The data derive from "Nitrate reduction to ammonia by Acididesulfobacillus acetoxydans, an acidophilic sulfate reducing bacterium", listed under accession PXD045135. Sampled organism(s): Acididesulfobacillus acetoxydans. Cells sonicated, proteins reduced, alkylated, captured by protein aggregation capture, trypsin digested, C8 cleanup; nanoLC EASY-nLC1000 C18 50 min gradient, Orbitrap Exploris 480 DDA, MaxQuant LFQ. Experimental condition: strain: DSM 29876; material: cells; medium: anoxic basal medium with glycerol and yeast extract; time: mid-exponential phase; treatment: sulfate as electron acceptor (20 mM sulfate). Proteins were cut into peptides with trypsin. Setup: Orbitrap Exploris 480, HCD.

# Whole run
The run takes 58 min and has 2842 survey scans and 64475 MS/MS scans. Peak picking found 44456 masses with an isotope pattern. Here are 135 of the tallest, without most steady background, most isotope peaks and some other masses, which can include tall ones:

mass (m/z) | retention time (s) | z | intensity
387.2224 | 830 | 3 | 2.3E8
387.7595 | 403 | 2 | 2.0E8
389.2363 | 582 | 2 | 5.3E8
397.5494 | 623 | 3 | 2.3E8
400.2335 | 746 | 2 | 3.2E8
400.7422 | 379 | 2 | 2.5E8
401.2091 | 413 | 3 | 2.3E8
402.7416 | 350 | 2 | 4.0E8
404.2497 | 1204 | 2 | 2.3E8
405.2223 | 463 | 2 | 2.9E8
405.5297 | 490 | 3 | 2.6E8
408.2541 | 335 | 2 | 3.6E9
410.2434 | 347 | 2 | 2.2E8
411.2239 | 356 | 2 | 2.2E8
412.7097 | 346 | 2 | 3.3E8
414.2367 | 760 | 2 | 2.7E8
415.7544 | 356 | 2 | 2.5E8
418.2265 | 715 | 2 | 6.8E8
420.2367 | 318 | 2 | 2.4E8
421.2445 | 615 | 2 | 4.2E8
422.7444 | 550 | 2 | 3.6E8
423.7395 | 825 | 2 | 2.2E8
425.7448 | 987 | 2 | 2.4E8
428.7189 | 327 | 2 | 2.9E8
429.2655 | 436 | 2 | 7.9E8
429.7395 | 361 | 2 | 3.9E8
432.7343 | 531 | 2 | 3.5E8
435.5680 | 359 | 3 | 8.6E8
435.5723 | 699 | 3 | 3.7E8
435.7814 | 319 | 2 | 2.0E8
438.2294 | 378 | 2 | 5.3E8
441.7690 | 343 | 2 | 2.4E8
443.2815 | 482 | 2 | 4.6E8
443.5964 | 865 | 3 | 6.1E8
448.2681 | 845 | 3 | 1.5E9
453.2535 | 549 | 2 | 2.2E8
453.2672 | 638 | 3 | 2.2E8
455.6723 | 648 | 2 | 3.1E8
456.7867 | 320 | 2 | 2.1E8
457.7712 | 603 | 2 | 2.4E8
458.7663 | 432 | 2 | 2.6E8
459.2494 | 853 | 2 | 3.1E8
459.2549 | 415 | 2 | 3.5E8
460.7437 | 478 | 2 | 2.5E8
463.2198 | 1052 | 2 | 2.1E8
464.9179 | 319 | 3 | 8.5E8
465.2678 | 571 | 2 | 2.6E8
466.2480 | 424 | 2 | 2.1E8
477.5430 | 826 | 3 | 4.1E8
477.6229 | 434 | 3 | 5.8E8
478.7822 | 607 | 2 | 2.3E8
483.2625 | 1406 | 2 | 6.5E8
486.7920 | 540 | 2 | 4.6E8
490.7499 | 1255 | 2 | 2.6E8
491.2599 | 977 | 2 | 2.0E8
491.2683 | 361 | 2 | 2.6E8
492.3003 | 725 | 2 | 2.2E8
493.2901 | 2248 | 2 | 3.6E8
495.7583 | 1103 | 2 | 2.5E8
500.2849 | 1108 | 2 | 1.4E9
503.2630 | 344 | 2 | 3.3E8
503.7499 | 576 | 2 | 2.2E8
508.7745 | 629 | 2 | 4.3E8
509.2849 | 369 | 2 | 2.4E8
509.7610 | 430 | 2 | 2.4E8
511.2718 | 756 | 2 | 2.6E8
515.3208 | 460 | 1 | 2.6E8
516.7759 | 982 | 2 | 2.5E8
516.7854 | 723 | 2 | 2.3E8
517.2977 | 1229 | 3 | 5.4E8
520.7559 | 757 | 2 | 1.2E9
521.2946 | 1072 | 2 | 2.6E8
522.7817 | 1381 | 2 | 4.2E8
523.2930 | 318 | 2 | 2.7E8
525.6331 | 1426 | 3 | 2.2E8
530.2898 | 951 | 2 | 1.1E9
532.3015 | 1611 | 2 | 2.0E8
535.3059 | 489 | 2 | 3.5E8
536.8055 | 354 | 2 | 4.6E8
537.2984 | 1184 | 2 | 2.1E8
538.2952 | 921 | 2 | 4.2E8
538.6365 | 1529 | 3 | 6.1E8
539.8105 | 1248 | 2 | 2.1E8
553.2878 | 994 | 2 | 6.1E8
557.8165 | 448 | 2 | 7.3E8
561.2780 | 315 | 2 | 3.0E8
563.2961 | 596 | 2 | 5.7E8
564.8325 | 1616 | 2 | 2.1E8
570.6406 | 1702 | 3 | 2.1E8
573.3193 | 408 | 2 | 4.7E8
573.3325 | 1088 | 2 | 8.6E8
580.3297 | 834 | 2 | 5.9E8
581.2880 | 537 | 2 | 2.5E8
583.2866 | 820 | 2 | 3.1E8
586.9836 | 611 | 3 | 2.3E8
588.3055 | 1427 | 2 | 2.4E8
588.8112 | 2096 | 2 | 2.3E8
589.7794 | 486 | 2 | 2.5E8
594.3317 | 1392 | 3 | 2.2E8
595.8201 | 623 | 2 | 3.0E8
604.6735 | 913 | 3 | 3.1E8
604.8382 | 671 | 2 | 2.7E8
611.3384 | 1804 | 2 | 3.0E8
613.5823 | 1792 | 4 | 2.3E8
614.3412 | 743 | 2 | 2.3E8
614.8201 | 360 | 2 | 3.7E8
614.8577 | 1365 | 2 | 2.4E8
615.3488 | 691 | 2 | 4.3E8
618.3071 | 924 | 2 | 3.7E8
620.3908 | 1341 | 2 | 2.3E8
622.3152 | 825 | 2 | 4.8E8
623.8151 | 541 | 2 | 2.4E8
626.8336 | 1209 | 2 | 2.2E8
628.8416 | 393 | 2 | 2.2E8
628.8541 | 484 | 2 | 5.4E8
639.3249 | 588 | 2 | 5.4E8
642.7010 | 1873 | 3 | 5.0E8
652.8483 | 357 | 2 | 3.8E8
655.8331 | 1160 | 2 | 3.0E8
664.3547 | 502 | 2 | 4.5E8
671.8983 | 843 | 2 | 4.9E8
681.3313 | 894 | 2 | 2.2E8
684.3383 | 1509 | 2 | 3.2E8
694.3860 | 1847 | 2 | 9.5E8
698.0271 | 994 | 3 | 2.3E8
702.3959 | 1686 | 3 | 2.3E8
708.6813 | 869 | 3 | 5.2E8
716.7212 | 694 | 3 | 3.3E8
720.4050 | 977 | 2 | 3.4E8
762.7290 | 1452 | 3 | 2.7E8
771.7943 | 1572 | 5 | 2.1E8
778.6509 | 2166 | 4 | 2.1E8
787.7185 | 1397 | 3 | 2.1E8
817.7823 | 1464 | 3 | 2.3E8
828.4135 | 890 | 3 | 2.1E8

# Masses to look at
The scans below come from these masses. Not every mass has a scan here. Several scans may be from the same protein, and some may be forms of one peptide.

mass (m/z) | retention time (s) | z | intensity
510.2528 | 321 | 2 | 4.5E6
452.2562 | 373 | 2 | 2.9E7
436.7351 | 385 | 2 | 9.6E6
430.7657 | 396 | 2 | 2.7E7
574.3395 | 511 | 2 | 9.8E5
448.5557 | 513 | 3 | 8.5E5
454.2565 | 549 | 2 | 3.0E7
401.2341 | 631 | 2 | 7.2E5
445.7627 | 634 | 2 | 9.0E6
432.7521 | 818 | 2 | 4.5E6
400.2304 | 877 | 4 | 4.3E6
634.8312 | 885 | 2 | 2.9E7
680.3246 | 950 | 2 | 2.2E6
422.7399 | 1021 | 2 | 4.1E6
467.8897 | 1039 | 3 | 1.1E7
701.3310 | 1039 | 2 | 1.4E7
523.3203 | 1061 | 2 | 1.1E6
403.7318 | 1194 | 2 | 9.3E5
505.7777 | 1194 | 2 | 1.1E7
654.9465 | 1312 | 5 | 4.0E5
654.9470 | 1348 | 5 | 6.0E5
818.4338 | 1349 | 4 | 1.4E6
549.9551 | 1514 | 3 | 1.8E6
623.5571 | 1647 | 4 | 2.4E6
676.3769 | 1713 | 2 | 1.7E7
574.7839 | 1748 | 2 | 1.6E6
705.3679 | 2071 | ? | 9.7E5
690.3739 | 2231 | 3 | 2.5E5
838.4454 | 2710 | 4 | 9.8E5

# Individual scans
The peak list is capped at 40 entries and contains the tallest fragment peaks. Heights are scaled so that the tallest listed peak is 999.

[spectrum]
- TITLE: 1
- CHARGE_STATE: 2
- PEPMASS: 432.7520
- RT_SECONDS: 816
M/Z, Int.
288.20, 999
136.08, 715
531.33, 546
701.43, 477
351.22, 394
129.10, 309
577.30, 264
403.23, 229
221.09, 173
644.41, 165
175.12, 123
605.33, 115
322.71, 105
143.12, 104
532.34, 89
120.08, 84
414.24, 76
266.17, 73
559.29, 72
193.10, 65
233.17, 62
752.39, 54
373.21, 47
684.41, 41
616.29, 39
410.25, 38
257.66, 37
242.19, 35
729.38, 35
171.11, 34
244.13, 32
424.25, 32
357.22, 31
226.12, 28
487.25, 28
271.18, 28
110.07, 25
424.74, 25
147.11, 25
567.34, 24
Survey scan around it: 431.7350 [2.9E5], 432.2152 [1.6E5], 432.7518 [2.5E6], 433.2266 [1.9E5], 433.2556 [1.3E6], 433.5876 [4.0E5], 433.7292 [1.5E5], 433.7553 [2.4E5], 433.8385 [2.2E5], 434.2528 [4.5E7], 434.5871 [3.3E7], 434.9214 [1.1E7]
Proposed peptides:
- YGIKDLR | near certain, 99%
Source protein: acetate--CoA ligase (DEACI_1405, A0A8S0XWJ5)
Interpreted peaks:
* 136.08 = imm(Y)
* 143.12 = int GI-CO
* 171.11 = int GI
* 175.12 = y1
* 193.10 = a2
* 221.09 = b2
* 244.13 = int KD
* 257.66 = y4-NH3++
* 266.17 = y4++
* 271.18 = y2-NH3
* 288.20 = y2
* 322.71 = y5++
* 351.22 = y6++
* 403.23 = y3
* 414.24 = int GIKD
* 531.33 = y4
* 559.29 = b5-H2O
* 577.30 = b5
* 644.41 = y5
* 684.41 = y6-NH3
* 701.43 = y6
Likely co-fragmented peptide: IKDVIIENPEK (3+), giving y1 147.11, b2 242.19, b3 357.22, y3 373.21, y4 487.25, y5 616.29, y6 729.38

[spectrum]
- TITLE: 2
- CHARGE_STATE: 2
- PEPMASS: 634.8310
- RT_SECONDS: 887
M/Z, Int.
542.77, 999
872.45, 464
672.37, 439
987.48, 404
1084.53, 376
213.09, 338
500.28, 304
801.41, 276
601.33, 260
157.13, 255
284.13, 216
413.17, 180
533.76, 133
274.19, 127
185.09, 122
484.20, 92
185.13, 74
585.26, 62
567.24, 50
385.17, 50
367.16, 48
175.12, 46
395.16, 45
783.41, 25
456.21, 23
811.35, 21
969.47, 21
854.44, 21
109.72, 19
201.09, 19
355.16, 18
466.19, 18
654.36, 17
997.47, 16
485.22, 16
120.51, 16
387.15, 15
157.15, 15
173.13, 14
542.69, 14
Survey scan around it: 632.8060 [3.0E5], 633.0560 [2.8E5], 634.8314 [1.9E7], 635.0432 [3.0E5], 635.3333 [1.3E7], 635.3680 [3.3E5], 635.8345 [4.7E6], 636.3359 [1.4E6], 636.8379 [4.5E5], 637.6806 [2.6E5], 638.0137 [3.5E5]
Proposed peptides:
- AIPDAEATPEVR | near certain, 99%
Source protein: Alkylhydroperoxidase AhpD core domain protein (DEACI_0535, A0A8S0VW17)
Interpreted peaks:
* 157.13 = a2
* 175.12 = y1
* 185.09 = int PD-CO
* 185.13 = b2
* 201.09 = int AE
* 213.09 = int PD
* 274.19 = y2
* 284.13 = int PDA
* 387.15 = int DAEA
* 413.17 = int PDAE
* 484.20 = int PDAEA
* 500.28 = y4
* 533.76 = y10-H2O++
* 542.77 = y10++
* 585.26 = int PDAEAT
* 601.33 = y5
* 654.36 = y6-H2O
* 672.37 = y6
* 783.41 = y7-H2O
* 801.41 = y7
* 854.44 = y8-H2O
* 872.45 = y8
* 969.47 = y9-H2O
* 987.48 = y9
* 1084.53 = y10

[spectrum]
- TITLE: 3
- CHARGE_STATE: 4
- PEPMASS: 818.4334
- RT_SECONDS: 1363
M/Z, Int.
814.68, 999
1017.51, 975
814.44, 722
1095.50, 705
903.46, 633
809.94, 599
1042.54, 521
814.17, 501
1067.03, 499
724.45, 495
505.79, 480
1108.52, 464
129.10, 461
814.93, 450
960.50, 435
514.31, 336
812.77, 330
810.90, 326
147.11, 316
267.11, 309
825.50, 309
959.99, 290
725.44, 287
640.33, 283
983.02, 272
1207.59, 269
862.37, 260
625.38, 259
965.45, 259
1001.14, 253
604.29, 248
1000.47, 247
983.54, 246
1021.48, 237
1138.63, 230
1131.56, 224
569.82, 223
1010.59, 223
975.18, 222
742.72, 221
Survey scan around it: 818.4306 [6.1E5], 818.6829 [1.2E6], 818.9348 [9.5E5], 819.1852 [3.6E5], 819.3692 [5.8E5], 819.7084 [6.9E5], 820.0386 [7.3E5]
Proposed peptides:
- ALRGVAGVTNAQVDLGKNEAVVSGSAGRDEMAK | very likely, 90%
Source protein: Heavy-metal-associated domain (DEACI_1059, A0A8S0XAW4)
Interpreted peaks:
* 129.10 = y1-H2O
* 147.11 = y1
* 505.79 = b11++
* 569.82 = b12++
* 604.29 = y12++
* 625.38 = b7
* 640.33 = y19+++
* 724.45 = b8
* 810.90 = y16++
* 814.17 = p-NH3++++
* 825.50 = b9
* 903.46 = y18++
* 959.99 = y19++
* 960.50 = y19++ 13C
* 983.02 = b20++
* 1010.59 = b11
* 1017.51 = y20++
* 1021.48 = y10
* 1067.03 = y21++
* 1108.52 = y11
* 1138.63 = b12
* 1207.59 = y12

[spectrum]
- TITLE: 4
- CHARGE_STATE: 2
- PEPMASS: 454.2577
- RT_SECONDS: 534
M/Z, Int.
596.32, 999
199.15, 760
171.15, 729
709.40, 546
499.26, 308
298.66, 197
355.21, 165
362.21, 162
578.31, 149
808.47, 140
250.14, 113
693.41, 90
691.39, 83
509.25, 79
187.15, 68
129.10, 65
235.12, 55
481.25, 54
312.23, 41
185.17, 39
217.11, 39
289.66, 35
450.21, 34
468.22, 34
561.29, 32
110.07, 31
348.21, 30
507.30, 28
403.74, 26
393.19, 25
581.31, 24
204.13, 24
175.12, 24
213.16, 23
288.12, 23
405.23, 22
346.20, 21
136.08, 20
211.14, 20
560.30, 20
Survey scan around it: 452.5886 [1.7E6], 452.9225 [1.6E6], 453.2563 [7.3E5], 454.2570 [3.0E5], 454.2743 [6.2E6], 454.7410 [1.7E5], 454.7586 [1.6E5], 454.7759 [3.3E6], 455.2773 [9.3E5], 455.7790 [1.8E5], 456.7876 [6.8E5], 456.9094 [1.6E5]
Proposed peptides:
- TGEIKGFR | very likely, 90%
Source protein: Lantibiotic protection ABC super ATP binding cassette transporter (DEACI_0115, A0A8S0W648)
Interpreted peaks:
* 175.12 = y1
* 288.12 = b3
* 507.30 = y4

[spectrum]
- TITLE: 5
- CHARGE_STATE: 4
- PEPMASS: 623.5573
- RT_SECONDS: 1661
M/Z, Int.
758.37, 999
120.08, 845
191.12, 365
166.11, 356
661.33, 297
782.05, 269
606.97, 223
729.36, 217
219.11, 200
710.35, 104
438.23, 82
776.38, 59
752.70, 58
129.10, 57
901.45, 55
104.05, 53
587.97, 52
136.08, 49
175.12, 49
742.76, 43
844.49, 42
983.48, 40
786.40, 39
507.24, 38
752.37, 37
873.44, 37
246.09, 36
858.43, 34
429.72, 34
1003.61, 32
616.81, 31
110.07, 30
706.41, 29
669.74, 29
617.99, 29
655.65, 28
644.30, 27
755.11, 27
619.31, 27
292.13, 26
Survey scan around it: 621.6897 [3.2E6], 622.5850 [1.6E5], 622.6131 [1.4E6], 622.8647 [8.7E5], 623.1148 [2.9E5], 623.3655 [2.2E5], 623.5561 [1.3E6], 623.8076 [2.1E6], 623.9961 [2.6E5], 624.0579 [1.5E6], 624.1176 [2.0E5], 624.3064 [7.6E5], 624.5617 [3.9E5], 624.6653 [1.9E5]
Proposed peptides:
- FASGFYGPFREAAGSAPQFGDRR | near certain, 99%
Source protein: Delta-aminolevulinic acid dehydratase (DEACI_2420, A0A8S0WGB8)
Interpreted peaks:
* 120.08 = imm(F)
* 136.08 = imm(Y)
* 166.11 = y2++
* 175.12 = y1
* 191.12 = a2
* 219.11 = b2
* 292.13 = int SGF
* 429.72 = y7-NH3++
* 438.23 = y7++
* 587.97 = y16+++
* 606.97 = y17+++
* 616.81 = y12++
* 661.33 = y18+++
* 710.35 = y19+++
* 729.36 = y20+++
* 758.37 = y21+++
* 782.05 = y22+++
* 858.43 = y7-NH3
* 901.45 = y17-NH3++

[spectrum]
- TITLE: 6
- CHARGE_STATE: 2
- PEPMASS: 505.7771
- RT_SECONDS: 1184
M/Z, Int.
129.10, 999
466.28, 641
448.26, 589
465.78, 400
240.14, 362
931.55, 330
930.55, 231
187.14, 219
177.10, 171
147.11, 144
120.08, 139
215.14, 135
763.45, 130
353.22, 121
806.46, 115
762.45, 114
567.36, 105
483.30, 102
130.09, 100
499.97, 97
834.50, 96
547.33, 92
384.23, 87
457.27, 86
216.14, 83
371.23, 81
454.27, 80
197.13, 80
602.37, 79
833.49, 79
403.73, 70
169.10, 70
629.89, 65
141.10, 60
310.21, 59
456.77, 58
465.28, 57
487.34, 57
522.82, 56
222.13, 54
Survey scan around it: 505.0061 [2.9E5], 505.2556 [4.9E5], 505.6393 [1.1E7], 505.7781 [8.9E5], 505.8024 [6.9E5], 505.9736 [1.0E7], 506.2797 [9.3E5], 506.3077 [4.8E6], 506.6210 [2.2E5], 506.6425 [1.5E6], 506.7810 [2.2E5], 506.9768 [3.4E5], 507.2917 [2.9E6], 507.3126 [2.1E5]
Proposed peptides:
- GFGFDKIAR | very likely, 90%
Source protein: AsnC protein (DEACI_1966, A0A8S0WGX5)
Interpreted peaks:
* 120.08 = imm(F)
* 177.10 = a2
* 403.73 = y7++
* 487.34 = y4
* 602.37 = y5
* 806.46 = y7
Likely co-fragmented peptide: EKITIPASKVPGFK (3+), giving y1 147.11, b3 371.23, y4 448.26, y5 547.33, y7 762.45, y9 930.55

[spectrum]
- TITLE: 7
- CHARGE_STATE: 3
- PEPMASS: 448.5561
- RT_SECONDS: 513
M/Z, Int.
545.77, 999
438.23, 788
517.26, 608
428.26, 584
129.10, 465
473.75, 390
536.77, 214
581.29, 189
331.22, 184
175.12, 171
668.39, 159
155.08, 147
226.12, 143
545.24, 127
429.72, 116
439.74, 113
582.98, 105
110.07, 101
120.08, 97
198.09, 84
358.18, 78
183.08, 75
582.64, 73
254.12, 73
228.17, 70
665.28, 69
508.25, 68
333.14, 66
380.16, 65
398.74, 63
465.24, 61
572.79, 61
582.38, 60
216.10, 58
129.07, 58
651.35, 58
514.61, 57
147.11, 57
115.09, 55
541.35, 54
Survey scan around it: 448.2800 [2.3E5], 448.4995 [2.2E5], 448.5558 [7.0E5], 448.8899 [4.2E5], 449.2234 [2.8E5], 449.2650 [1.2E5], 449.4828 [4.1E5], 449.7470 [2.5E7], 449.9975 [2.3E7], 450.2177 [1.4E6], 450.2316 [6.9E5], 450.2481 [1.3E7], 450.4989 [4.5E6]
Proposed peptides:
- [Glu->pyro-Glu]-EAAGSAPQFGDRR | likely, 70%
Source protein: Delta-aminolevulinic acid dehydratase (DEACI_2420, A0A8S0WGB8), if the peptide is right
Interpreted peaks:
* 120.08 = imm(F)
* 129.07 = int AG
* 155.08 = a2
* 175.12 = y1
* 183.08 = b2
* 198.09 = int AGS-H2O
* 216.10 = int AGS
* 226.12 = a3
* 254.12 = b3
* 331.22 = y2
* 380.16 = b5-H2O
* 429.72 = y7-NH3++
* 438.23 = y7++
* 465.24 = y8-NH3++
* 473.75 = y8++
* 517.26 = y9++
* 536.77 = y10-H2O++
* 545.24 = int PQFGD
* 545.77 = y10++
* 572.79 = y11-NH3++
* 581.29 = y11++

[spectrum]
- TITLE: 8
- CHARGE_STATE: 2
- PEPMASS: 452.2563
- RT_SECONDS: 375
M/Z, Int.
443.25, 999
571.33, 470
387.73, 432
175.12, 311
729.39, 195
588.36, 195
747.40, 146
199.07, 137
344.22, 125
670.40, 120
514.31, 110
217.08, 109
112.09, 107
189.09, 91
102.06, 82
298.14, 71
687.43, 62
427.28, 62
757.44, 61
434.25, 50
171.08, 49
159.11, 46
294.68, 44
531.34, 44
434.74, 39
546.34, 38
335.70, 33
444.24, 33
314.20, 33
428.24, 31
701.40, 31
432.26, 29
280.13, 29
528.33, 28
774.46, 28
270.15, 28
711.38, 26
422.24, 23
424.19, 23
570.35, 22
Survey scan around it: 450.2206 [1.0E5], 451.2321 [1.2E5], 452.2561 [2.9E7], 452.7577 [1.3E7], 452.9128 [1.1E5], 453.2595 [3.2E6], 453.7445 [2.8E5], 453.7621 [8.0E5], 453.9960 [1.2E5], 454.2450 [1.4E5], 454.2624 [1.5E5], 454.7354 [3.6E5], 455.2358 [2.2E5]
Proposed peptides:
- ESVGSLRR | near certain, 99%
Source protein: Methionine synthase vitamin-B12 independent (DEACI_0215, A0A8S0VYC9)
Interpreted peaks:
* 102.06 = a1
* 112.09 = imm(R-NH3)
* 175.12 = y1
* 189.09 = a2
* 199.07 = b2-H2O
* 217.08 = b2
* 294.68 = y5++
* 298.14 = b3-H2O
* 314.20 = y2-NH3
* 335.70 = y6-NH3++
* 344.22 = y6++
* 387.73 = y7++
* 427.28 = y3-NH3
* 443.25 = p-H2O++
* 514.31 = y4-NH3
* 531.34 = y4
* 570.35 = y5-H2O
* 571.33 = y5-NH3
* 588.36 = y5
* 670.40 = y6-NH3
* 687.43 = y6
* 701.40 = a7
* 711.38 = b7-H2O
* 729.39 = b7
* 757.44 = y7-NH3
* 774.46 = y7

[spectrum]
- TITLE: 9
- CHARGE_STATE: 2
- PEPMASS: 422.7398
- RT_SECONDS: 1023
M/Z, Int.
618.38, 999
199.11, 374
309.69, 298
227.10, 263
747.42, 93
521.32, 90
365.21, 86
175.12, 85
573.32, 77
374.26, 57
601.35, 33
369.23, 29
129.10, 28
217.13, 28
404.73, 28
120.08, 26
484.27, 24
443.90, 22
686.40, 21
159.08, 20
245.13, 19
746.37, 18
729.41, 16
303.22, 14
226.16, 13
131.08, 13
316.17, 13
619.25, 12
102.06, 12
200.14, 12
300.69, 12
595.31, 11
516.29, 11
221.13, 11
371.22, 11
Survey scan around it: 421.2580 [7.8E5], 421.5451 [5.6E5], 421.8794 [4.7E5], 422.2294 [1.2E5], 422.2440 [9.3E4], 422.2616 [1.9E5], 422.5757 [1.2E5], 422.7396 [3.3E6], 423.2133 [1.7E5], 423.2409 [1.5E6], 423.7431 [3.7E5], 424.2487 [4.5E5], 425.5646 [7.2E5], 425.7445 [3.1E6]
Proposed peptides:
- SALGFPPR | very likely, 90%
Source protein: Methionine synthase vitamin-B12 independent (DEACI_0215, A0A8S0VYC9)
Interpreted peaks:
* 120.08 = imm(F)
* 131.08 = a2
* 159.08 = b2
* 175.12 = y1
* 369.23 = y3
* 516.29 = y4
* 573.32 = y5
* 686.40 = y6

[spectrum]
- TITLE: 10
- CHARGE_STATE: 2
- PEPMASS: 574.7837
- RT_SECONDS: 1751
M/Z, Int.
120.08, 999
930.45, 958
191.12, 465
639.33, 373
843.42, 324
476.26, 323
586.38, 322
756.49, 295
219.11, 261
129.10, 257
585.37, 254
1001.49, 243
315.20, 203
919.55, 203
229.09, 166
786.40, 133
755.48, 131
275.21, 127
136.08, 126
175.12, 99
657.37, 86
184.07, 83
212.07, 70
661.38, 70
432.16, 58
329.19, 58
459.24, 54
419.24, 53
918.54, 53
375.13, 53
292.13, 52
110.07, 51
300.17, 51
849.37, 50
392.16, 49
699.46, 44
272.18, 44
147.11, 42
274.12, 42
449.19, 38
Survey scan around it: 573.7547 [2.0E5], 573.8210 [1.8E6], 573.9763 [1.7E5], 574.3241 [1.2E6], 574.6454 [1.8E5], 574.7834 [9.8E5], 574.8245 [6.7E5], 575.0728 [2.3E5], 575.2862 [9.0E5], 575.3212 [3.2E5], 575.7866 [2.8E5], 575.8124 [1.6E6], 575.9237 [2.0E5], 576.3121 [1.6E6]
Proposed peptides:
- FASGFYGPFR | near certain, 99%
Source protein: Delta-aminolevulinic acid dehydratase (DEACI_2420, A0A8S0WGB8)
Interpreted peaks:
* 120.08 = imm(F)
* 136.08 = imm(Y)
* 175.12 = y1
* 191.12 = a2
* 219.11 = b2
* 274.12 = int SGF-H2O
* 292.13 = int SGF
* 419.24 = y3
* 459.24 = y4-NH3
* 476.26 = y4
* 639.33 = y5
* 786.40 = y6
* 843.42 = y7
* 930.45 = y8
* 1001.49 = y9

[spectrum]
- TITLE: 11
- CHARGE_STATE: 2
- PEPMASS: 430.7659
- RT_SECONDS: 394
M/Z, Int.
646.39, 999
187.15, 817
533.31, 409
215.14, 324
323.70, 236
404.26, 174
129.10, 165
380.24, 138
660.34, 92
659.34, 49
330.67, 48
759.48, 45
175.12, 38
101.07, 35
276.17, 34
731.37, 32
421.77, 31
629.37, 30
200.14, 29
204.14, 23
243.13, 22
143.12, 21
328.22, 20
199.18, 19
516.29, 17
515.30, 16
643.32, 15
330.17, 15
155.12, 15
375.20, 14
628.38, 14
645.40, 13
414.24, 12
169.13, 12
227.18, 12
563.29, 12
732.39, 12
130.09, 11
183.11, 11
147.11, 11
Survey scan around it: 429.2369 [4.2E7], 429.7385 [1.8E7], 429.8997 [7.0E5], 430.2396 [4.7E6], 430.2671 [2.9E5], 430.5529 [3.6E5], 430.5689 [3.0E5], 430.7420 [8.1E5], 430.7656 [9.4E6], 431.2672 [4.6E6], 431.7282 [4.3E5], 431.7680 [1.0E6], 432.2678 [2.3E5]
Proposed peptides:
- TLLEKTR | near certain, 99%
Source protein: Global transcriptional regulator CodY (codY, A0A8S0XCK3)
Interpreted peaks:
* 175.12 = y1
* 187.15 = a2
* 199.18 = int LL-CO
* 215.14 = b2
* 227.18 = int LL
* 243.13 = int LE
* 276.17 = y2
* 323.70 = y5++
* 328.22 = b3
* 380.24 = y6++
* 404.26 = y3
* 515.30 = y4-H2O
* 516.29 = y4-NH3
* 533.31 = y4
* 628.38 = y5-H2O
* 629.37 = y5-NH3
* 646.39 = y5
* 759.48 = y6

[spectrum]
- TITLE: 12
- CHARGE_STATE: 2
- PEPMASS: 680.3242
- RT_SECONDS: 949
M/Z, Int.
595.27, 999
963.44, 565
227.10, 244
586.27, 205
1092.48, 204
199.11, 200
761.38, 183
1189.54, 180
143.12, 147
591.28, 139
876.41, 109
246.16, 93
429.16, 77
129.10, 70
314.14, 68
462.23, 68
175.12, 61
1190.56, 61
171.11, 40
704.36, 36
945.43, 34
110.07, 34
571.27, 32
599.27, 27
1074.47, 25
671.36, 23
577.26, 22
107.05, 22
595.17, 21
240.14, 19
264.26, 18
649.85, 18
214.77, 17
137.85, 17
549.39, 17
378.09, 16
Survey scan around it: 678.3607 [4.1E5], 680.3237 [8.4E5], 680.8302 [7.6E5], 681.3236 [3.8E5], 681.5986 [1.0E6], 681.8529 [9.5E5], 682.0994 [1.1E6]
Proposed peptides:
- GLPESDGIESEAR | near certain, 99%
Source protein: Flagellar assembly protein FliH/Type III secretion system HrpE (DEACI_0268, A0A8S0XCZ6)
Interpreted peaks:
* 143.12 = a2
* 171.11 = b2
* 175.12 = y1
* 199.11 = int PE-CO
* 227.10 = int PE
* 246.16 = y2
* 314.14 = int PES
* 429.16 = int PESD
* 462.23 = y4
* 571.27 = a6
* 586.27 = y11-H2O++
* 591.28 = y5
* 595.27 = y11++
* 599.27 = b6
* 704.36 = y6
* 761.38 = y7
* 876.41 = y8
* 945.43 = y9-H2O
* 963.44 = y9
* 1074.47 = y10-H2O
* 1092.48 = y10
* 1189.54 = y11

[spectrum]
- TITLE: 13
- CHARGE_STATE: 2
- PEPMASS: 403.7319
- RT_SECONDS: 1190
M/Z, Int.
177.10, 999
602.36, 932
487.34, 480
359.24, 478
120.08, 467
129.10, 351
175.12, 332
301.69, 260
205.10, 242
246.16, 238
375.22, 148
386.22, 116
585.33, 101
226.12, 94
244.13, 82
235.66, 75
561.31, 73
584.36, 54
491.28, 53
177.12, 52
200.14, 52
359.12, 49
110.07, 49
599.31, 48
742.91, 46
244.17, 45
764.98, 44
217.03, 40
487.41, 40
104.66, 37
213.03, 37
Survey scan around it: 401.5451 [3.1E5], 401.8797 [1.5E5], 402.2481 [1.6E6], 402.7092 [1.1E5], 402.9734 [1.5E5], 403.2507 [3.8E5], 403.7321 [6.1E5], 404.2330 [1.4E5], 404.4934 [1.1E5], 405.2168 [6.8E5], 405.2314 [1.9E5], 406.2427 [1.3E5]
Relative to scan 6, this peptide measures about 204.09 Da lighter. The two peak together, so the shorter may have broken off the longer in the ion source. Shared peaks include that scan's y4 and y5. Moved by the same mass, divided by the ion's charge: scan 6's y7++ to 301.69 (y5++ here).
Proposed peptides:
- GFDKIAR | near certain, 99%
Source protein: AsnC protein (DEACI_1966, A0A8S0WGX5)
Interpreted peaks:
* 120.08 = imm(F)
* 175.12 = y1
* 177.10 = a2
* 205.10 = b2
* 235.66 = y4-NH3++
* 244.13 = int DK
* 244.17 = y4++
* 246.16 = y2
* 301.69 = y5++
* 359.24 = y3
* 375.22 = y6++
* 487.34 = y4
* 561.31 = b5
* 584.36 = y5-H2O
* 585.33 = y5-NH3
* 602.36 = y5

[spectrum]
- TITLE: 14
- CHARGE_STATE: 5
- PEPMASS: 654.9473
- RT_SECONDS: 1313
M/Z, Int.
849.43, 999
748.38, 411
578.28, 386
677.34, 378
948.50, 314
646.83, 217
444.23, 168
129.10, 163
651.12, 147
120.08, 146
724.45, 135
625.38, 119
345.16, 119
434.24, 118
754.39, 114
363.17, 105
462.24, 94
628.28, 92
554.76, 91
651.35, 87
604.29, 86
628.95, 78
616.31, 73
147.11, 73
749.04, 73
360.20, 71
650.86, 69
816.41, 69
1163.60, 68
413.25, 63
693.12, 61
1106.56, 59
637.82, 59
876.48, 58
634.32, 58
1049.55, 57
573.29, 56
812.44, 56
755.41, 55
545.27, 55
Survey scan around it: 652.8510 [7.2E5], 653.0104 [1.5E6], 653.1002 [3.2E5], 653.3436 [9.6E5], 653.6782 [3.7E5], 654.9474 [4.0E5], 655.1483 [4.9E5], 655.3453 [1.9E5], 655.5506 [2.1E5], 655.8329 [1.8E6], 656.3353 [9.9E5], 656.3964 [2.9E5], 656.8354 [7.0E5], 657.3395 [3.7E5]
The same neutral mass as scan 3, in a different charge state. Recurring here: scan 3's b7, b8, y1 and y12++.
Proposed peptides:
- ALRGVAGVTNAQVDLGKNEAVVSGSAGRDEMAK | toss-up, 60%
Source protein: Heavy-metal-associated domain (DEACI_1059, A0A8S0XAW4), if the peptide is right
Interpreted peaks:
* 129.10 = y1-H2O
* 147.11 = y1
* 413.25 = b9++
* 554.76 = y11++
* 604.29 = y12++
* 625.38 = b7
* 651.35 = p-H2O^5
* 724.45 = b8
* 754.39 = y22+++
Likely co-fragmented peptide: FGGTVTAVSMGGAR (2+), giving y4 360.20, b4 363.17, b5 462.24, y6 578.28, b7 634.32, y7 677.34, y8 748.38, y9 849.43, y10 948.50, y11 1049.55, y12 1106.56, y13 1163.60

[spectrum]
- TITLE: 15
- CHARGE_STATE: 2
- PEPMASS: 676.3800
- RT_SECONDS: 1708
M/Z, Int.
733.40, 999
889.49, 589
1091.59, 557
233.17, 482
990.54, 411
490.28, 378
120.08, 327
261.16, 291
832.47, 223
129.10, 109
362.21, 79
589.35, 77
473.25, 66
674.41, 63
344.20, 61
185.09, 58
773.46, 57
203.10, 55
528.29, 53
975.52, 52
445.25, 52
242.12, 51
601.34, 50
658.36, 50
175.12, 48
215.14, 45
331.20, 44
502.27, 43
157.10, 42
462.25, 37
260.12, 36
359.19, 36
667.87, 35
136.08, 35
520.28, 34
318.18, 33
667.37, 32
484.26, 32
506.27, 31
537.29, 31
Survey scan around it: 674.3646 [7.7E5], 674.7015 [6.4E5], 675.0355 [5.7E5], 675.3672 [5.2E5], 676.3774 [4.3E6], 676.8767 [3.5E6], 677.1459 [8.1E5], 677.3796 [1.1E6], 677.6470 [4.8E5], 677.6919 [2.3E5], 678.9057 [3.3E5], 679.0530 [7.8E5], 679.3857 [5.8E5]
Proposed peptides:
- FLTTGVGSVPFAR | near certain, 99%
Source protein: Methionine synthase vitamin-B12 independent (DEACI_0215, A0A8S0VYC9)
Interpreted peaks:
* 120.08 = imm(F)
* 129.10 = int GV-CO
* 157.10 = int GV
* 175.12 = y1
* 185.09 = int TT-H2O
* 203.10 = int TT
* 215.14 = int LT
* 233.17 = a2
* 242.12 = int TTG-H2O
* 260.12 = int TTG
* 261.16 = b2
* 344.20 = b3-H2O
* 359.19 = int TTGV
* 362.21 = b3
* 445.25 = y9++
* 473.25 = y4-NH3
* 490.28 = y4
* 502.27 = b5-H2O
* 520.28 = b5
* 537.29 = y11-H2O++
* 589.35 = y5
* 601.34 = b6-H2O
* 658.36 = b7-H2O
* 667.37 = p-H2O++
* 667.87 = p-NH3++
* 733.40 = y7
* 832.47 = y8
* 889.49 = y9
* 990.54 = y10
* 1091.59 = y11

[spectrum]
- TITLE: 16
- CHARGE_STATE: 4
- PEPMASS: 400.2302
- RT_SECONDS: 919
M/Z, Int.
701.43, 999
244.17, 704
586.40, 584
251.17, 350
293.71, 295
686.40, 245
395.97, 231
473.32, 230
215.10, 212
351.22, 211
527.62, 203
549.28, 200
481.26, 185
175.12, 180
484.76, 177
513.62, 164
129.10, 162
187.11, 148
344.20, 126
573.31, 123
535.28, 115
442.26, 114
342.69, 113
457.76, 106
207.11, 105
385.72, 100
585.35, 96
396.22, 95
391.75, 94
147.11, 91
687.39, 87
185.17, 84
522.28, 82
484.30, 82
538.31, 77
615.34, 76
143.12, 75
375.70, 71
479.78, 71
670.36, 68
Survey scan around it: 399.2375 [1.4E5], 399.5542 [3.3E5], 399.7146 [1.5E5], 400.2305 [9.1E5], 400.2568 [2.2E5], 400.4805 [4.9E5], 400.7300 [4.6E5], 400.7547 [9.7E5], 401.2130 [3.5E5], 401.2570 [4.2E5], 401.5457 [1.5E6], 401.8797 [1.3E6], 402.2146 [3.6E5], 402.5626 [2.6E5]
Proposed peptides:
- RRLEENIGELGRR | near certain, 99%
Source protein: Methionine synthase vitamin-B12 independent (DEACI_0215, A0A8S0VYC9)
Interpreted peaks:
* 175.12 = y1
* 251.17 = y4++
* 342.69 = b5++
* 344.20 = y6++
* 395.97 = p-NH3++++
* 396.22 = p-NH3++++ 13C
* 457.76 = y8++
* 481.26 = y12+++
* 484.30 = y4-NH3
* 484.76 = b8++
* 522.28 = y9++
* 538.31 = b4-NH3
* 549.28 = b9++
* 670.36 = y6-NH3
* 687.39 = y6

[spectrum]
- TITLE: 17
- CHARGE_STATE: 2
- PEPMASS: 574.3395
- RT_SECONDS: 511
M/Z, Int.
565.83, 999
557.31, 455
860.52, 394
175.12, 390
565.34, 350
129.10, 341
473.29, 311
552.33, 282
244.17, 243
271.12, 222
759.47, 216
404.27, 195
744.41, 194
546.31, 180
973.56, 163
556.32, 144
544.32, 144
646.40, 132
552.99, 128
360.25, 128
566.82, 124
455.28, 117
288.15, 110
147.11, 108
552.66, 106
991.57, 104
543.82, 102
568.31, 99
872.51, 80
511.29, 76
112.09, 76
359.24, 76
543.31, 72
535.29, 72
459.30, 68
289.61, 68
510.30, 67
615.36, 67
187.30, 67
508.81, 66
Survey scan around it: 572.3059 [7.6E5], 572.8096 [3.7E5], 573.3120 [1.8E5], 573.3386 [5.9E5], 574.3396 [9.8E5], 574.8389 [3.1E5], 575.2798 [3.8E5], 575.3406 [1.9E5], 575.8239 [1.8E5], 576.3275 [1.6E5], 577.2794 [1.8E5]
Against scan 11, the neutral mass is about 287.15 Da heavier. Shared peaks include scan 11's y1, y3, y5 and y6. Shifted by that mass: scan 11's b3 to 615.36 (b5 here).
Proposed peptides:
- MRTLLEKTR | near certain, 99%
Source protein: Global transcriptional regulator CodY (codY, A0A8S0XCK3)
Interpreted peaks:
* 112.09 = imm(R-NH3)
* 175.12 = y1
* 271.12 = b2-NH3
* 288.15 = b2
* 404.27 = y3
* 508.81 = y8++
* 565.34 = p-H2O++
* 565.83 = p-NH3++
* 615.36 = b5
* 646.40 = y5
* 744.41 = b6
* 759.47 = y6
* 860.52 = y7
* 872.51 = b7
* 973.56 = b8

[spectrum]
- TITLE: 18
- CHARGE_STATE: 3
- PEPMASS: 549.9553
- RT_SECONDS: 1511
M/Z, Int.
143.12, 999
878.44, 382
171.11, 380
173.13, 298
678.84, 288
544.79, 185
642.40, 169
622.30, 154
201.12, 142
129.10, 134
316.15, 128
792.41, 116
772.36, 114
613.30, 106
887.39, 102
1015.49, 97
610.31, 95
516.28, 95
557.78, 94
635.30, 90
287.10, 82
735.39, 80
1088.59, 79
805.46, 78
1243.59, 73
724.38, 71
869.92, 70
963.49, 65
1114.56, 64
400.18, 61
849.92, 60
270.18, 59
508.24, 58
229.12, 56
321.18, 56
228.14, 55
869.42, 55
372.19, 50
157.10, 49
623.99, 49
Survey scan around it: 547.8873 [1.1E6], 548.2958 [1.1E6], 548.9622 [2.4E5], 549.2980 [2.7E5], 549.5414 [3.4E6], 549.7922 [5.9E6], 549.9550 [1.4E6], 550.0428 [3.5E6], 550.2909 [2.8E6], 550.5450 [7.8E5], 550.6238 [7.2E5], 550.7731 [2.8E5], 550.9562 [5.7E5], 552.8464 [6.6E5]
Proposed peptides:
- SLDLMGPEYPIKER | near certain, 99%
Source protein: Lantibiotic protection ABC super ATP binding cassette transporter (DEACI_0115, A0A8S0W648)
Interpreted peaks:
* 173.13 = a2
* 201.12 = b2
* 316.15 = b3
* 516.28 = y8++
* 544.79 = y9++
* 610.31 = y10++
* 642.40 = y5
* 724.38 = y12++
* 805.46 = y6
* 1088.59 = y9
Likely co-fragmented peptide: GLVGLGDNLLEVKDHGEQSSK (4+), giving b2 171.11, b3 270.18, y3 321.18, y6 635.30, y7 772.36, y8 887.39, y9 1015.49, y10 1114.56, y11 1243.59

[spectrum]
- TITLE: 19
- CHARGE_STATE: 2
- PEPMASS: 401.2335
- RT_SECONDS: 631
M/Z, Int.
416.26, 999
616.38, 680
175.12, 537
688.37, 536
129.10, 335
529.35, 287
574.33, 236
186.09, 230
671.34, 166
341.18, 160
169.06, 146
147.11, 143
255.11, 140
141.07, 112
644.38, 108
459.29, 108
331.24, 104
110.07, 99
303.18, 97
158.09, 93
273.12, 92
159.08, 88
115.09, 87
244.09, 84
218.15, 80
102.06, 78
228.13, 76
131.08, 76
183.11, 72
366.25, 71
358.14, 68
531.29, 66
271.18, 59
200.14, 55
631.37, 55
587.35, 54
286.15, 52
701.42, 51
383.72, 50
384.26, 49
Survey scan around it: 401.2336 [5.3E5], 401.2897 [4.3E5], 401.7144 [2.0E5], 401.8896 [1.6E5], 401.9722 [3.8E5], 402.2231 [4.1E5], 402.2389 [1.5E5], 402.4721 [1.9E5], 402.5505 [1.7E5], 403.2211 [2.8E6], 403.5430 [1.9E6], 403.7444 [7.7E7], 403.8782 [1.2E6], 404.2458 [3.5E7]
Proposed peptides: no confident match

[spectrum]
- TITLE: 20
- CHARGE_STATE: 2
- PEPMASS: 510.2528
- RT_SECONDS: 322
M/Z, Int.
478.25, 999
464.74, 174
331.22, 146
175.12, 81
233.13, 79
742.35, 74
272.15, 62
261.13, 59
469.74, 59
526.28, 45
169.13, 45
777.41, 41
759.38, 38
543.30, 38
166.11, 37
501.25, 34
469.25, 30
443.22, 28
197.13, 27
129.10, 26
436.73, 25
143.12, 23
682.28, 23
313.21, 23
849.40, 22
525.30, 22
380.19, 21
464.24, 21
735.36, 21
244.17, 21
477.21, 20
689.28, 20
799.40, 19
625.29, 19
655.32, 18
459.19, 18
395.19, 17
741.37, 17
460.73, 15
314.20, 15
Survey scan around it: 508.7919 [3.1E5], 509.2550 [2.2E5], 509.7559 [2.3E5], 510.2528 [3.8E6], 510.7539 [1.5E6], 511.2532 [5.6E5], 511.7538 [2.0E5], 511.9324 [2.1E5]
Proposed peptides:
- M[Oxidation]LSEPDRR | near certain, 99%
Source protein: AsnC protein (DEACI_1966, A0A8S0WGX5)
Interpreted peaks:
* 175.12 = y1
* 197.13 = b2-CH4SO
* 233.13 = a2
* 261.13 = b2
* 272.15 = y4++
* 313.21 = y2-H2O
* 314.20 = y2-NH3
* 331.22 = y2
* 380.19 = y6++
* 436.73 = y7++
* 459.19 = b4-H2O
* 477.21 = b4
* 478.25 = p-CH4SO++
* 501.25 = p-H2O++
* 525.30 = y4-H2O
* 526.28 = y4-NH3
* 543.30 = y4
* 625.29 = b6-CH4SO
* 655.32 = y5-NH3
* 689.28 = b6
* 741.37 = y6-H2O
* 742.35 = y6-NH3
* 759.38 = y6

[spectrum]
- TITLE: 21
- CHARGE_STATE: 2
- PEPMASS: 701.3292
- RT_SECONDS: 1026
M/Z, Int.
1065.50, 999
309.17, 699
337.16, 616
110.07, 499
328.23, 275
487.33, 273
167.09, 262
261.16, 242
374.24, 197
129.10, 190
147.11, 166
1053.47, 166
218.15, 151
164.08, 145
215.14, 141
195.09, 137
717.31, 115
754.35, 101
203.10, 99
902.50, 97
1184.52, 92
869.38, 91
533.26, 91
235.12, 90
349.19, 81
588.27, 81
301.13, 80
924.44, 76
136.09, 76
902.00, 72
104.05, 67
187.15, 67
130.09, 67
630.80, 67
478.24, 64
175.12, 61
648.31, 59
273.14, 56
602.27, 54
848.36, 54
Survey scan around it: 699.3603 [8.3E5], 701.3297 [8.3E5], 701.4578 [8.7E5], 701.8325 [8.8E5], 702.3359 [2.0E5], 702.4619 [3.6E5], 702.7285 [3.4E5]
Proposed peptides:
- AAGHPVDFEEMAK | near certain, 99%
Source protein: Global transcriptional regulator CodY (codY, A0A8S0XCK3)
Interpreted peaks:
* 104.05 = imm(M)
* 110.07 = imm(H)
* 129.10 = y1-H2O
* 130.09 = y1-NH3
* 147.11 = y1
* 167.09 = int GH-CO
* 195.09 = int GH
* 218.15 = y2
* 235.12 = int HP
* 309.17 = a4
* 337.16 = b4
* 349.19 = y3
* 478.24 = y4
* 588.27 = int PVDFE
* 648.31 = b7
* 717.31 = int PVDFEE
* 754.35 = y6
* 869.38 = y7
* 924.44 = b9
* 1053.47 = b10
* 1065.50 = y9
* 1184.52 = b11

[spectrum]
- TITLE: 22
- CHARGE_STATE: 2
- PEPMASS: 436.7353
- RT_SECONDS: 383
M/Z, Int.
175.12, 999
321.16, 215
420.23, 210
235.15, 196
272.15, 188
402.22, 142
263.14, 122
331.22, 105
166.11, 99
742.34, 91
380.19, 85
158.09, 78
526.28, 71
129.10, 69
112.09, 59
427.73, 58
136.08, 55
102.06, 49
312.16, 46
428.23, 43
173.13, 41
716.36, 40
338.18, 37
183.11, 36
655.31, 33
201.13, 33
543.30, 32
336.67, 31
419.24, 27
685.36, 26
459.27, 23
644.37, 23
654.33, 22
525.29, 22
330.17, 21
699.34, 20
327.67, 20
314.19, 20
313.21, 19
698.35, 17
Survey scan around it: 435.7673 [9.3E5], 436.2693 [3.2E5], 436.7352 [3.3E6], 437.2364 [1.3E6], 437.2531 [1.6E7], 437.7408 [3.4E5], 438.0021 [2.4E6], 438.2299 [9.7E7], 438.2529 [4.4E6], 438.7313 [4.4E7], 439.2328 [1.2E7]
Relative to scan 20, the neutral mass is about 147.03 Da lighter. Shared peaks include scan 20's y1, y2, y4, y4++ and y6++. Shifted by that mass: that scan's b4 to 330.17 (b3 here).
Proposed peptides:
- LSEPDRR | near certain, 99%
Source protein: AsnC protein (DEACI_1966, A0A8S0WGX5)
Interpreted peaks:
* 102.06 = imm(E)
* 112.09 = imm(R-NH3)
* 158.09 = y1-NH3
* 173.13 = a2
* 175.12 = y1
* 183.11 = b2-H2O
* 201.13 = b2
* 272.15 = y4++
* 312.16 = b3-H2O
* 314.19 = y2-NH3
* 327.67 = y5-H2O++
* 330.17 = b3
* 331.22 = y2
* 336.67 = y5++
* 380.19 = y6++
* 427.73 = p-H2O++
* 428.23 = y3-H2O
* 525.29 = y4-H2O
* 526.28 = y4-NH3
* 543.30 = y4
* 654.33 = y5-H2O
* 655.31 = y5-NH3
* 698.35 = b6
* 742.34 = y6-NH3

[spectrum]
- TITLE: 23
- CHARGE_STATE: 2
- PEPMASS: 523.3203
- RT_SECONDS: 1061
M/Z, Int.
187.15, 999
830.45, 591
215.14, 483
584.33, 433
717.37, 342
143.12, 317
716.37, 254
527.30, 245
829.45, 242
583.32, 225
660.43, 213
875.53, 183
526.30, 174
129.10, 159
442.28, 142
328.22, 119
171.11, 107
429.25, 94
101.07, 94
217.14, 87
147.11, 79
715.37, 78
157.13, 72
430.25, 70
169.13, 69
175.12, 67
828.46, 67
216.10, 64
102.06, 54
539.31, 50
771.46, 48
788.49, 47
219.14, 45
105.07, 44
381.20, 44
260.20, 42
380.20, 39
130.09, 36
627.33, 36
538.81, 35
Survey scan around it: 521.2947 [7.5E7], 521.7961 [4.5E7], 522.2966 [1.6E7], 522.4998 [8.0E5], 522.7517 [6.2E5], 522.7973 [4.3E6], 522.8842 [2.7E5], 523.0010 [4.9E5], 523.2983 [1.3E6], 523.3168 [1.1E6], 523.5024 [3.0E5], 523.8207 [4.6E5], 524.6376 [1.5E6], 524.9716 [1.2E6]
Proposed peptides:
- GLSQSTVILK | near certain, 99%
Source protein: Binding-protein-dependent transport system inner membrane component (DEACI_2837, A0A8S0WPU0)
Interpreted peaks:
* 101.07 = imm(Q)
* 129.10 = y1-H2O
* 130.09 = y1-NH3
* 143.12 = a2
* 147.11 = y1
* 171.11 = b2
* 260.20 = y2
* 660.43 = y6
* 771.46 = y7-NH3
* 788.49 = y7
* 875.53 = y8

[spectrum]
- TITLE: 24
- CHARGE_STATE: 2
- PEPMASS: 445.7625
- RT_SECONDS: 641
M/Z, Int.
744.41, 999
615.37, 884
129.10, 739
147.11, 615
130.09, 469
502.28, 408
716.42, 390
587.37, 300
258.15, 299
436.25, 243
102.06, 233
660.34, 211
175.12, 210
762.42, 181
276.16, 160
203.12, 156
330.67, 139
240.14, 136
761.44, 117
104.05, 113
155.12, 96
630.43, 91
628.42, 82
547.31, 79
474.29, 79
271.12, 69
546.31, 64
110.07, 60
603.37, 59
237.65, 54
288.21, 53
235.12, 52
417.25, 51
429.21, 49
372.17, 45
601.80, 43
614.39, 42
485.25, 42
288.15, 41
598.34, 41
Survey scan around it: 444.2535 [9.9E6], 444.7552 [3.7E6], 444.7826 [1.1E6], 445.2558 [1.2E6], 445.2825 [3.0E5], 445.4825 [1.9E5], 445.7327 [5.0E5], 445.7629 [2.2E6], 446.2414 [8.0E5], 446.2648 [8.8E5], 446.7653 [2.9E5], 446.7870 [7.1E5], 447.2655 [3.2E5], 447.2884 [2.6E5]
Against scan 17, the neutral mass is about 257.15 Da lighter. Shared peaks include scan 17's b2, b5 and b6. Moved by the same mass: scan 17's y3 to 147.11 (y1 here), y7 to 603.37 (y5 here).
Proposed peptides:
- MRTLLEK | very likely, 95%
Source protein: Global transcriptional regulator CodY (codY, A0A8S0XCK3)
Interpreted peaks:
* 102.06 = imm(E)
* 104.05 = imm(M)
* 129.10 = y1-H2O
* 130.09 = y1-NH3
* 147.11 = y1
* 258.15 = y2-H2O
* 271.12 = b2-NH3
* 276.16 = y2
* 288.15 = b2
* 372.17 = b3-NH3
* 474.29 = a4
* 485.25 = b4-NH3
* 502.28 = b4
* 587.37 = a5
* 598.34 = b5-NH3
* 603.37 = y5
* 615.37 = b5
* 716.42 = a6
* 744.41 = b6

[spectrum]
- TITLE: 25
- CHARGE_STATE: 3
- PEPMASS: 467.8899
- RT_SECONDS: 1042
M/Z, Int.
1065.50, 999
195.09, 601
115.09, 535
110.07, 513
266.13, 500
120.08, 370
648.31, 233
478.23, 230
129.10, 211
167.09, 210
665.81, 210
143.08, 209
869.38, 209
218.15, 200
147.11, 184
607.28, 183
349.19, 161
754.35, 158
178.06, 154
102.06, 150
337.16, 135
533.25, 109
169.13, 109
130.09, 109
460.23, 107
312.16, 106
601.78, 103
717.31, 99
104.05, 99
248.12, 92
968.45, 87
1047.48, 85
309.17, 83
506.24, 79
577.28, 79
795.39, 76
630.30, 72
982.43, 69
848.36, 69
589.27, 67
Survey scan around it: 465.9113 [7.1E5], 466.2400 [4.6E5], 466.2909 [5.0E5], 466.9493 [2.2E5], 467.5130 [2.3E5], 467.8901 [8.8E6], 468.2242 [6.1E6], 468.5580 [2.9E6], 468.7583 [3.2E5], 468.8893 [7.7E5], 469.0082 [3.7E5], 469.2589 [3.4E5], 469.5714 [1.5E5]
Same neutral mass as scan 21, at another charge and at about the same time. The peaks in common include that scan's b7, y1, y2, y3, y4, y6, y7 and y9.
Proposed peptides:
- AAGHPVDFEEMAK | near certain, 99%
Source protein: Global transcriptional regulator CodY (codY, A0A8S0XCK3)
Interpreted peaks:
* 102.06 = imm(E)
* 104.05 = imm(M)
* 110.07 = imm(H)
* 115.09 = a2
* 120.08 = imm(F)
* 129.10 = y1-H2O
* 130.09 = y1-NH3
* 143.08 = b2
* 147.11 = y1
* 167.09 = int GH-CO
* 195.09 = int GH
* 218.15 = y2
* 266.13 = int AGH
* 309.17 = a4
* 312.16 = int PVD
* 337.16 = b4
* 349.19 = y3
* 460.23 = y4-H2O
* 478.23 = y4
* 533.25 = y9++
* 589.27 = y5-H2O
* 601.78 = y10++
* 607.28 = y5
* 630.30 = y11++
* 648.31 = b7
* 665.81 = y12++
* 717.31 = int PVDFEE
* 754.35 = y6
* 795.39 = b8
* 869.38 = y7
* 968.45 = y8
* 1047.48 = y9-H2O
* 1065.50 = y9

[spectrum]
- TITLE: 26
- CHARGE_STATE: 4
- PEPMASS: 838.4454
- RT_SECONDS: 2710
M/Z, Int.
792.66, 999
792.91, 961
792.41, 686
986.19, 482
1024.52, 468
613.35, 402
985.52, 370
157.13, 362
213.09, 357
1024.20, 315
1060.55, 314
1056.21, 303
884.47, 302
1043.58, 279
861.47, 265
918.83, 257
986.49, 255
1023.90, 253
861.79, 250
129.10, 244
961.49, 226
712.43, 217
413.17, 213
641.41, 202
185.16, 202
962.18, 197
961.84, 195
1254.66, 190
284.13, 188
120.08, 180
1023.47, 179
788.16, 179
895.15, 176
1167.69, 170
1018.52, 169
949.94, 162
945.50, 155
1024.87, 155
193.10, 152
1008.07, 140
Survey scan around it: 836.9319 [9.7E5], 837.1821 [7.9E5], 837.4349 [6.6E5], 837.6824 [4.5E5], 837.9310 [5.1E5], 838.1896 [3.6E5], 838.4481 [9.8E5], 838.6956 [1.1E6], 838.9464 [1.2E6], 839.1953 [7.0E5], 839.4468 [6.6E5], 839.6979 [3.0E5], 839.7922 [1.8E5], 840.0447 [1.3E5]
Proposed peptides:
- AIPDAEATPEVRQMFAQLKEQLGDVPLPMR | very likely, 90%
Source protein: Alkylhydroperoxidase AhpD core domain protein (DEACI_0535, A0A8S0VW17)
Interpreted peaks:
* 120.08 = imm(F)
* 157.13 = a2
* 284.13 = int PDA
* 413.17 = int PDAE
* 613.35 = y5
* 712.43 = y6
* 792.41 = y28++++
* 792.66 = y28++++ 13C
* 792.91 = y28++++ 13C2
* 861.47 = y22+++
* 884.47 = y8
* 895.15 = y23+++
* 918.83 = y24+++
* 961.84 = y25+++
* 985.52 = y26+++
* 1056.21 = y28+++
* 1254.66 = y11

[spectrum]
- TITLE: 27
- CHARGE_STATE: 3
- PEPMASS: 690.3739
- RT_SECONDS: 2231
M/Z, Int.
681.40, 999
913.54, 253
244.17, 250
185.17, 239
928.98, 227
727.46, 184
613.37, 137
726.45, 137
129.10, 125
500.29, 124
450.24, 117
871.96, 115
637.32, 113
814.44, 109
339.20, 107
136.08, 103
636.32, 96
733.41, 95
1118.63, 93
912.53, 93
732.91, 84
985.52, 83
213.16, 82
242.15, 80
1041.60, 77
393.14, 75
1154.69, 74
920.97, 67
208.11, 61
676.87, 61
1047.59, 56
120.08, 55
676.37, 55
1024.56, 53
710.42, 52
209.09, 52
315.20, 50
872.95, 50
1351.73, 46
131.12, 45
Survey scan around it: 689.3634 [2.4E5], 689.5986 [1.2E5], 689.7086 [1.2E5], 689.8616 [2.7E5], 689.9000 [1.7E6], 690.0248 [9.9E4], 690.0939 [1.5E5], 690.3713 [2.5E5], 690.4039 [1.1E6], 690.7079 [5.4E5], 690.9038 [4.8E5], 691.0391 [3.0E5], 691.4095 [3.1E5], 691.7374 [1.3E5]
Proposed peptides:
- VLNDYLLDELEKYTKRG | very likely, 90%
Source protein: Global transcriptional regulator CodY (codY, A0A8S0XCK3)
Interpreted peaks:
* 136.08 = imm(Y)
* 185.17 = a2
* 213.16 = b2
* 393.14 = int NDY
* 676.37 = y11++
* 676.87 = y11++ 13C
* 732.91 = y12++
* 733.41 = y12++ 13C
* 814.44 = y13++
* 871.96 = y14++
* 928.98 = y15++
* 985.52 = y16++
* 1351.73 = y11
Likely co-fragmented peptide: QPLQWLLANAPK (2+), giving y2 244.17, y3 315.20, b3 339.20, y5 500.29, y6 613.37, y7 726.45, y8 912.53

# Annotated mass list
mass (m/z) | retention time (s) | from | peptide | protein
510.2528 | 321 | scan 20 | M[Oxidation]LSEPDRR | AsnC protein (A0A8S0WGX5)
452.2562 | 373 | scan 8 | ESVGSLRR | Methionine synthase vitamin-B12 independent (A0A8S0VYC9)
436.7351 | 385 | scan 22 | LSEPDRR | AsnC protein (A0A8S0WGX5)
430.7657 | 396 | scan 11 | TLLEKTR | codY
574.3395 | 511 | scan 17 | MRTLLEKTR | codY
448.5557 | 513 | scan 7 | [Glu->pyro-Glu]-EAAGSAPQFGDRR (uncertain) | Delta-aminolevulinic acid dehydratase (A0A8S0WGB8), if the peptide is right
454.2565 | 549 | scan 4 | TGEIKGFR | Lantibiotic protection ABC super ATP binding cassette transporter (A0A8S0W648)
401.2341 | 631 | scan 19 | no label | -
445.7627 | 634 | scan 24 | MRTLLEK | codY
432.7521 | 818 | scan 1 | YGIKDLR | acetate--CoA ligase (A0A8S0XWJ5)
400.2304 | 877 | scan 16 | RRLEENIGELGRR | Methionine synthase vitamin-B12 independent (A0A8S0VYC9)
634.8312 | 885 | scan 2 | AIPDAEATPEVR | Alkylhydroperoxidase AhpD core domain protein (A0A8S0VW17)
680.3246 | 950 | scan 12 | GLPESDGIESEAR | Flagellar assembly protein FliH/Type III secretion system HrpE (A0A8S0XCZ6)
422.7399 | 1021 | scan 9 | SALGFPPR | Methionine synthase vitamin-B12 independent (A0A8S0VYC9)
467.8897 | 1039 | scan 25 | AAGHPVDFEEMAK | codY
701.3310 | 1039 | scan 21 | AAGHPVDFEEMAK | codY
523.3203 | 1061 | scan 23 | GLSQSTVILK | Binding-protein-dependent transport system inner membrane component (A0A8S0WPU0)
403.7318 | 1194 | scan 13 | GFDKIAR | AsnC protein (A0A8S0WGX5)
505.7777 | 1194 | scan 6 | GFGFDKIAR | AsnC protein (A0A8S0WGX5)
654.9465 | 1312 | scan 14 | ALRGVAGVTNAQVDLGKNEAVVSGSAGRDEMAK (uncertain) | Heavy-metal-associated domain (A0A8S0XAW4), if the peptide is right
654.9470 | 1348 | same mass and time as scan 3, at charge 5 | ALRGVAGVTNAQVDLGKNEAVVSGSAGRDEMAK | Heavy-metal-associated domain (A0A8S0XAW4)
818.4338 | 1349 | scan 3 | ALRGVAGVTNAQVDLGKNEAVVSGSAGRDEMAK | Heavy-metal-associated domain (A0A8S0XAW4)
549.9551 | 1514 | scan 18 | SLDLMGPEYPIKER | Lantibiotic protection ABC super ATP binding cassette transporter (A0A8S0W648)
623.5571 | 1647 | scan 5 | FASGFYGPFREAAGSAPQFGDRR | Delta-aminolevulinic acid dehydratase (A0A8S0WGB8)
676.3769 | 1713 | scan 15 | FLTTGVGSVPFAR | Methionine synthase vitamin-B12 independent (A0A8S0VYC9)
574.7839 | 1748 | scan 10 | FASGFYGPFR | Delta-aminolevulinic acid dehydratase (A0A8S0WGB8)
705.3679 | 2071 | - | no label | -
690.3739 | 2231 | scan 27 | VLNDYLLDELEKYTKRG | codY
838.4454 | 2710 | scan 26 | AIPDAEATPEVRQMFAQLKEQLGDVPLPMR | Alkylhydroperoxidase AhpD core domain protein (A0A8S0VW17)

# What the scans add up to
- Scans 2 and 26: 2 peptides of Alkylhydroperoxidase AhpD core domain protein (DEACI_0535, A0A8S0VW17). These scans cover residues 6-35 of its 125 residues.
- Scans 4 and 18: 2 peptides of Lantibiotic protection ABC super ATP binding cassette transporter (DEACI_0115, A0A8S0W648). These scans cover residues 264-271 and 300-313 of its 313 residues.
- Scans 5 and 10: 2 peptides of Delta-aminolevulinic acid dehydratase (DEACI_2420, A0A8S0WGB8). These scans cover residues 195-217 of its 324 residues. Scan 7 may belong here too.
- Scans 6, 13, 20 and 22: 4 peptides of AsnC protein (DEACI_1966, A0A8S0WGX5). These scans cover residues 1-8 and 78-86 of its 165 residues.
- Scans 8, 9, 15 and 16: 4 peptides of Methionine synthase vitamin-B12 independent (DEACI_0215, A0A8S0VYC9). These scans cover residues 18-38 and 310-329 of its 371 residues.
- Scans 11, 17, 21, 24, 25 and 27: 5 peptides of Global transcriptional regulator CodY (codY, A0A8S0XCK3). These scans cover residues 1-9, 18-30 and 246-262 of its 262 residues.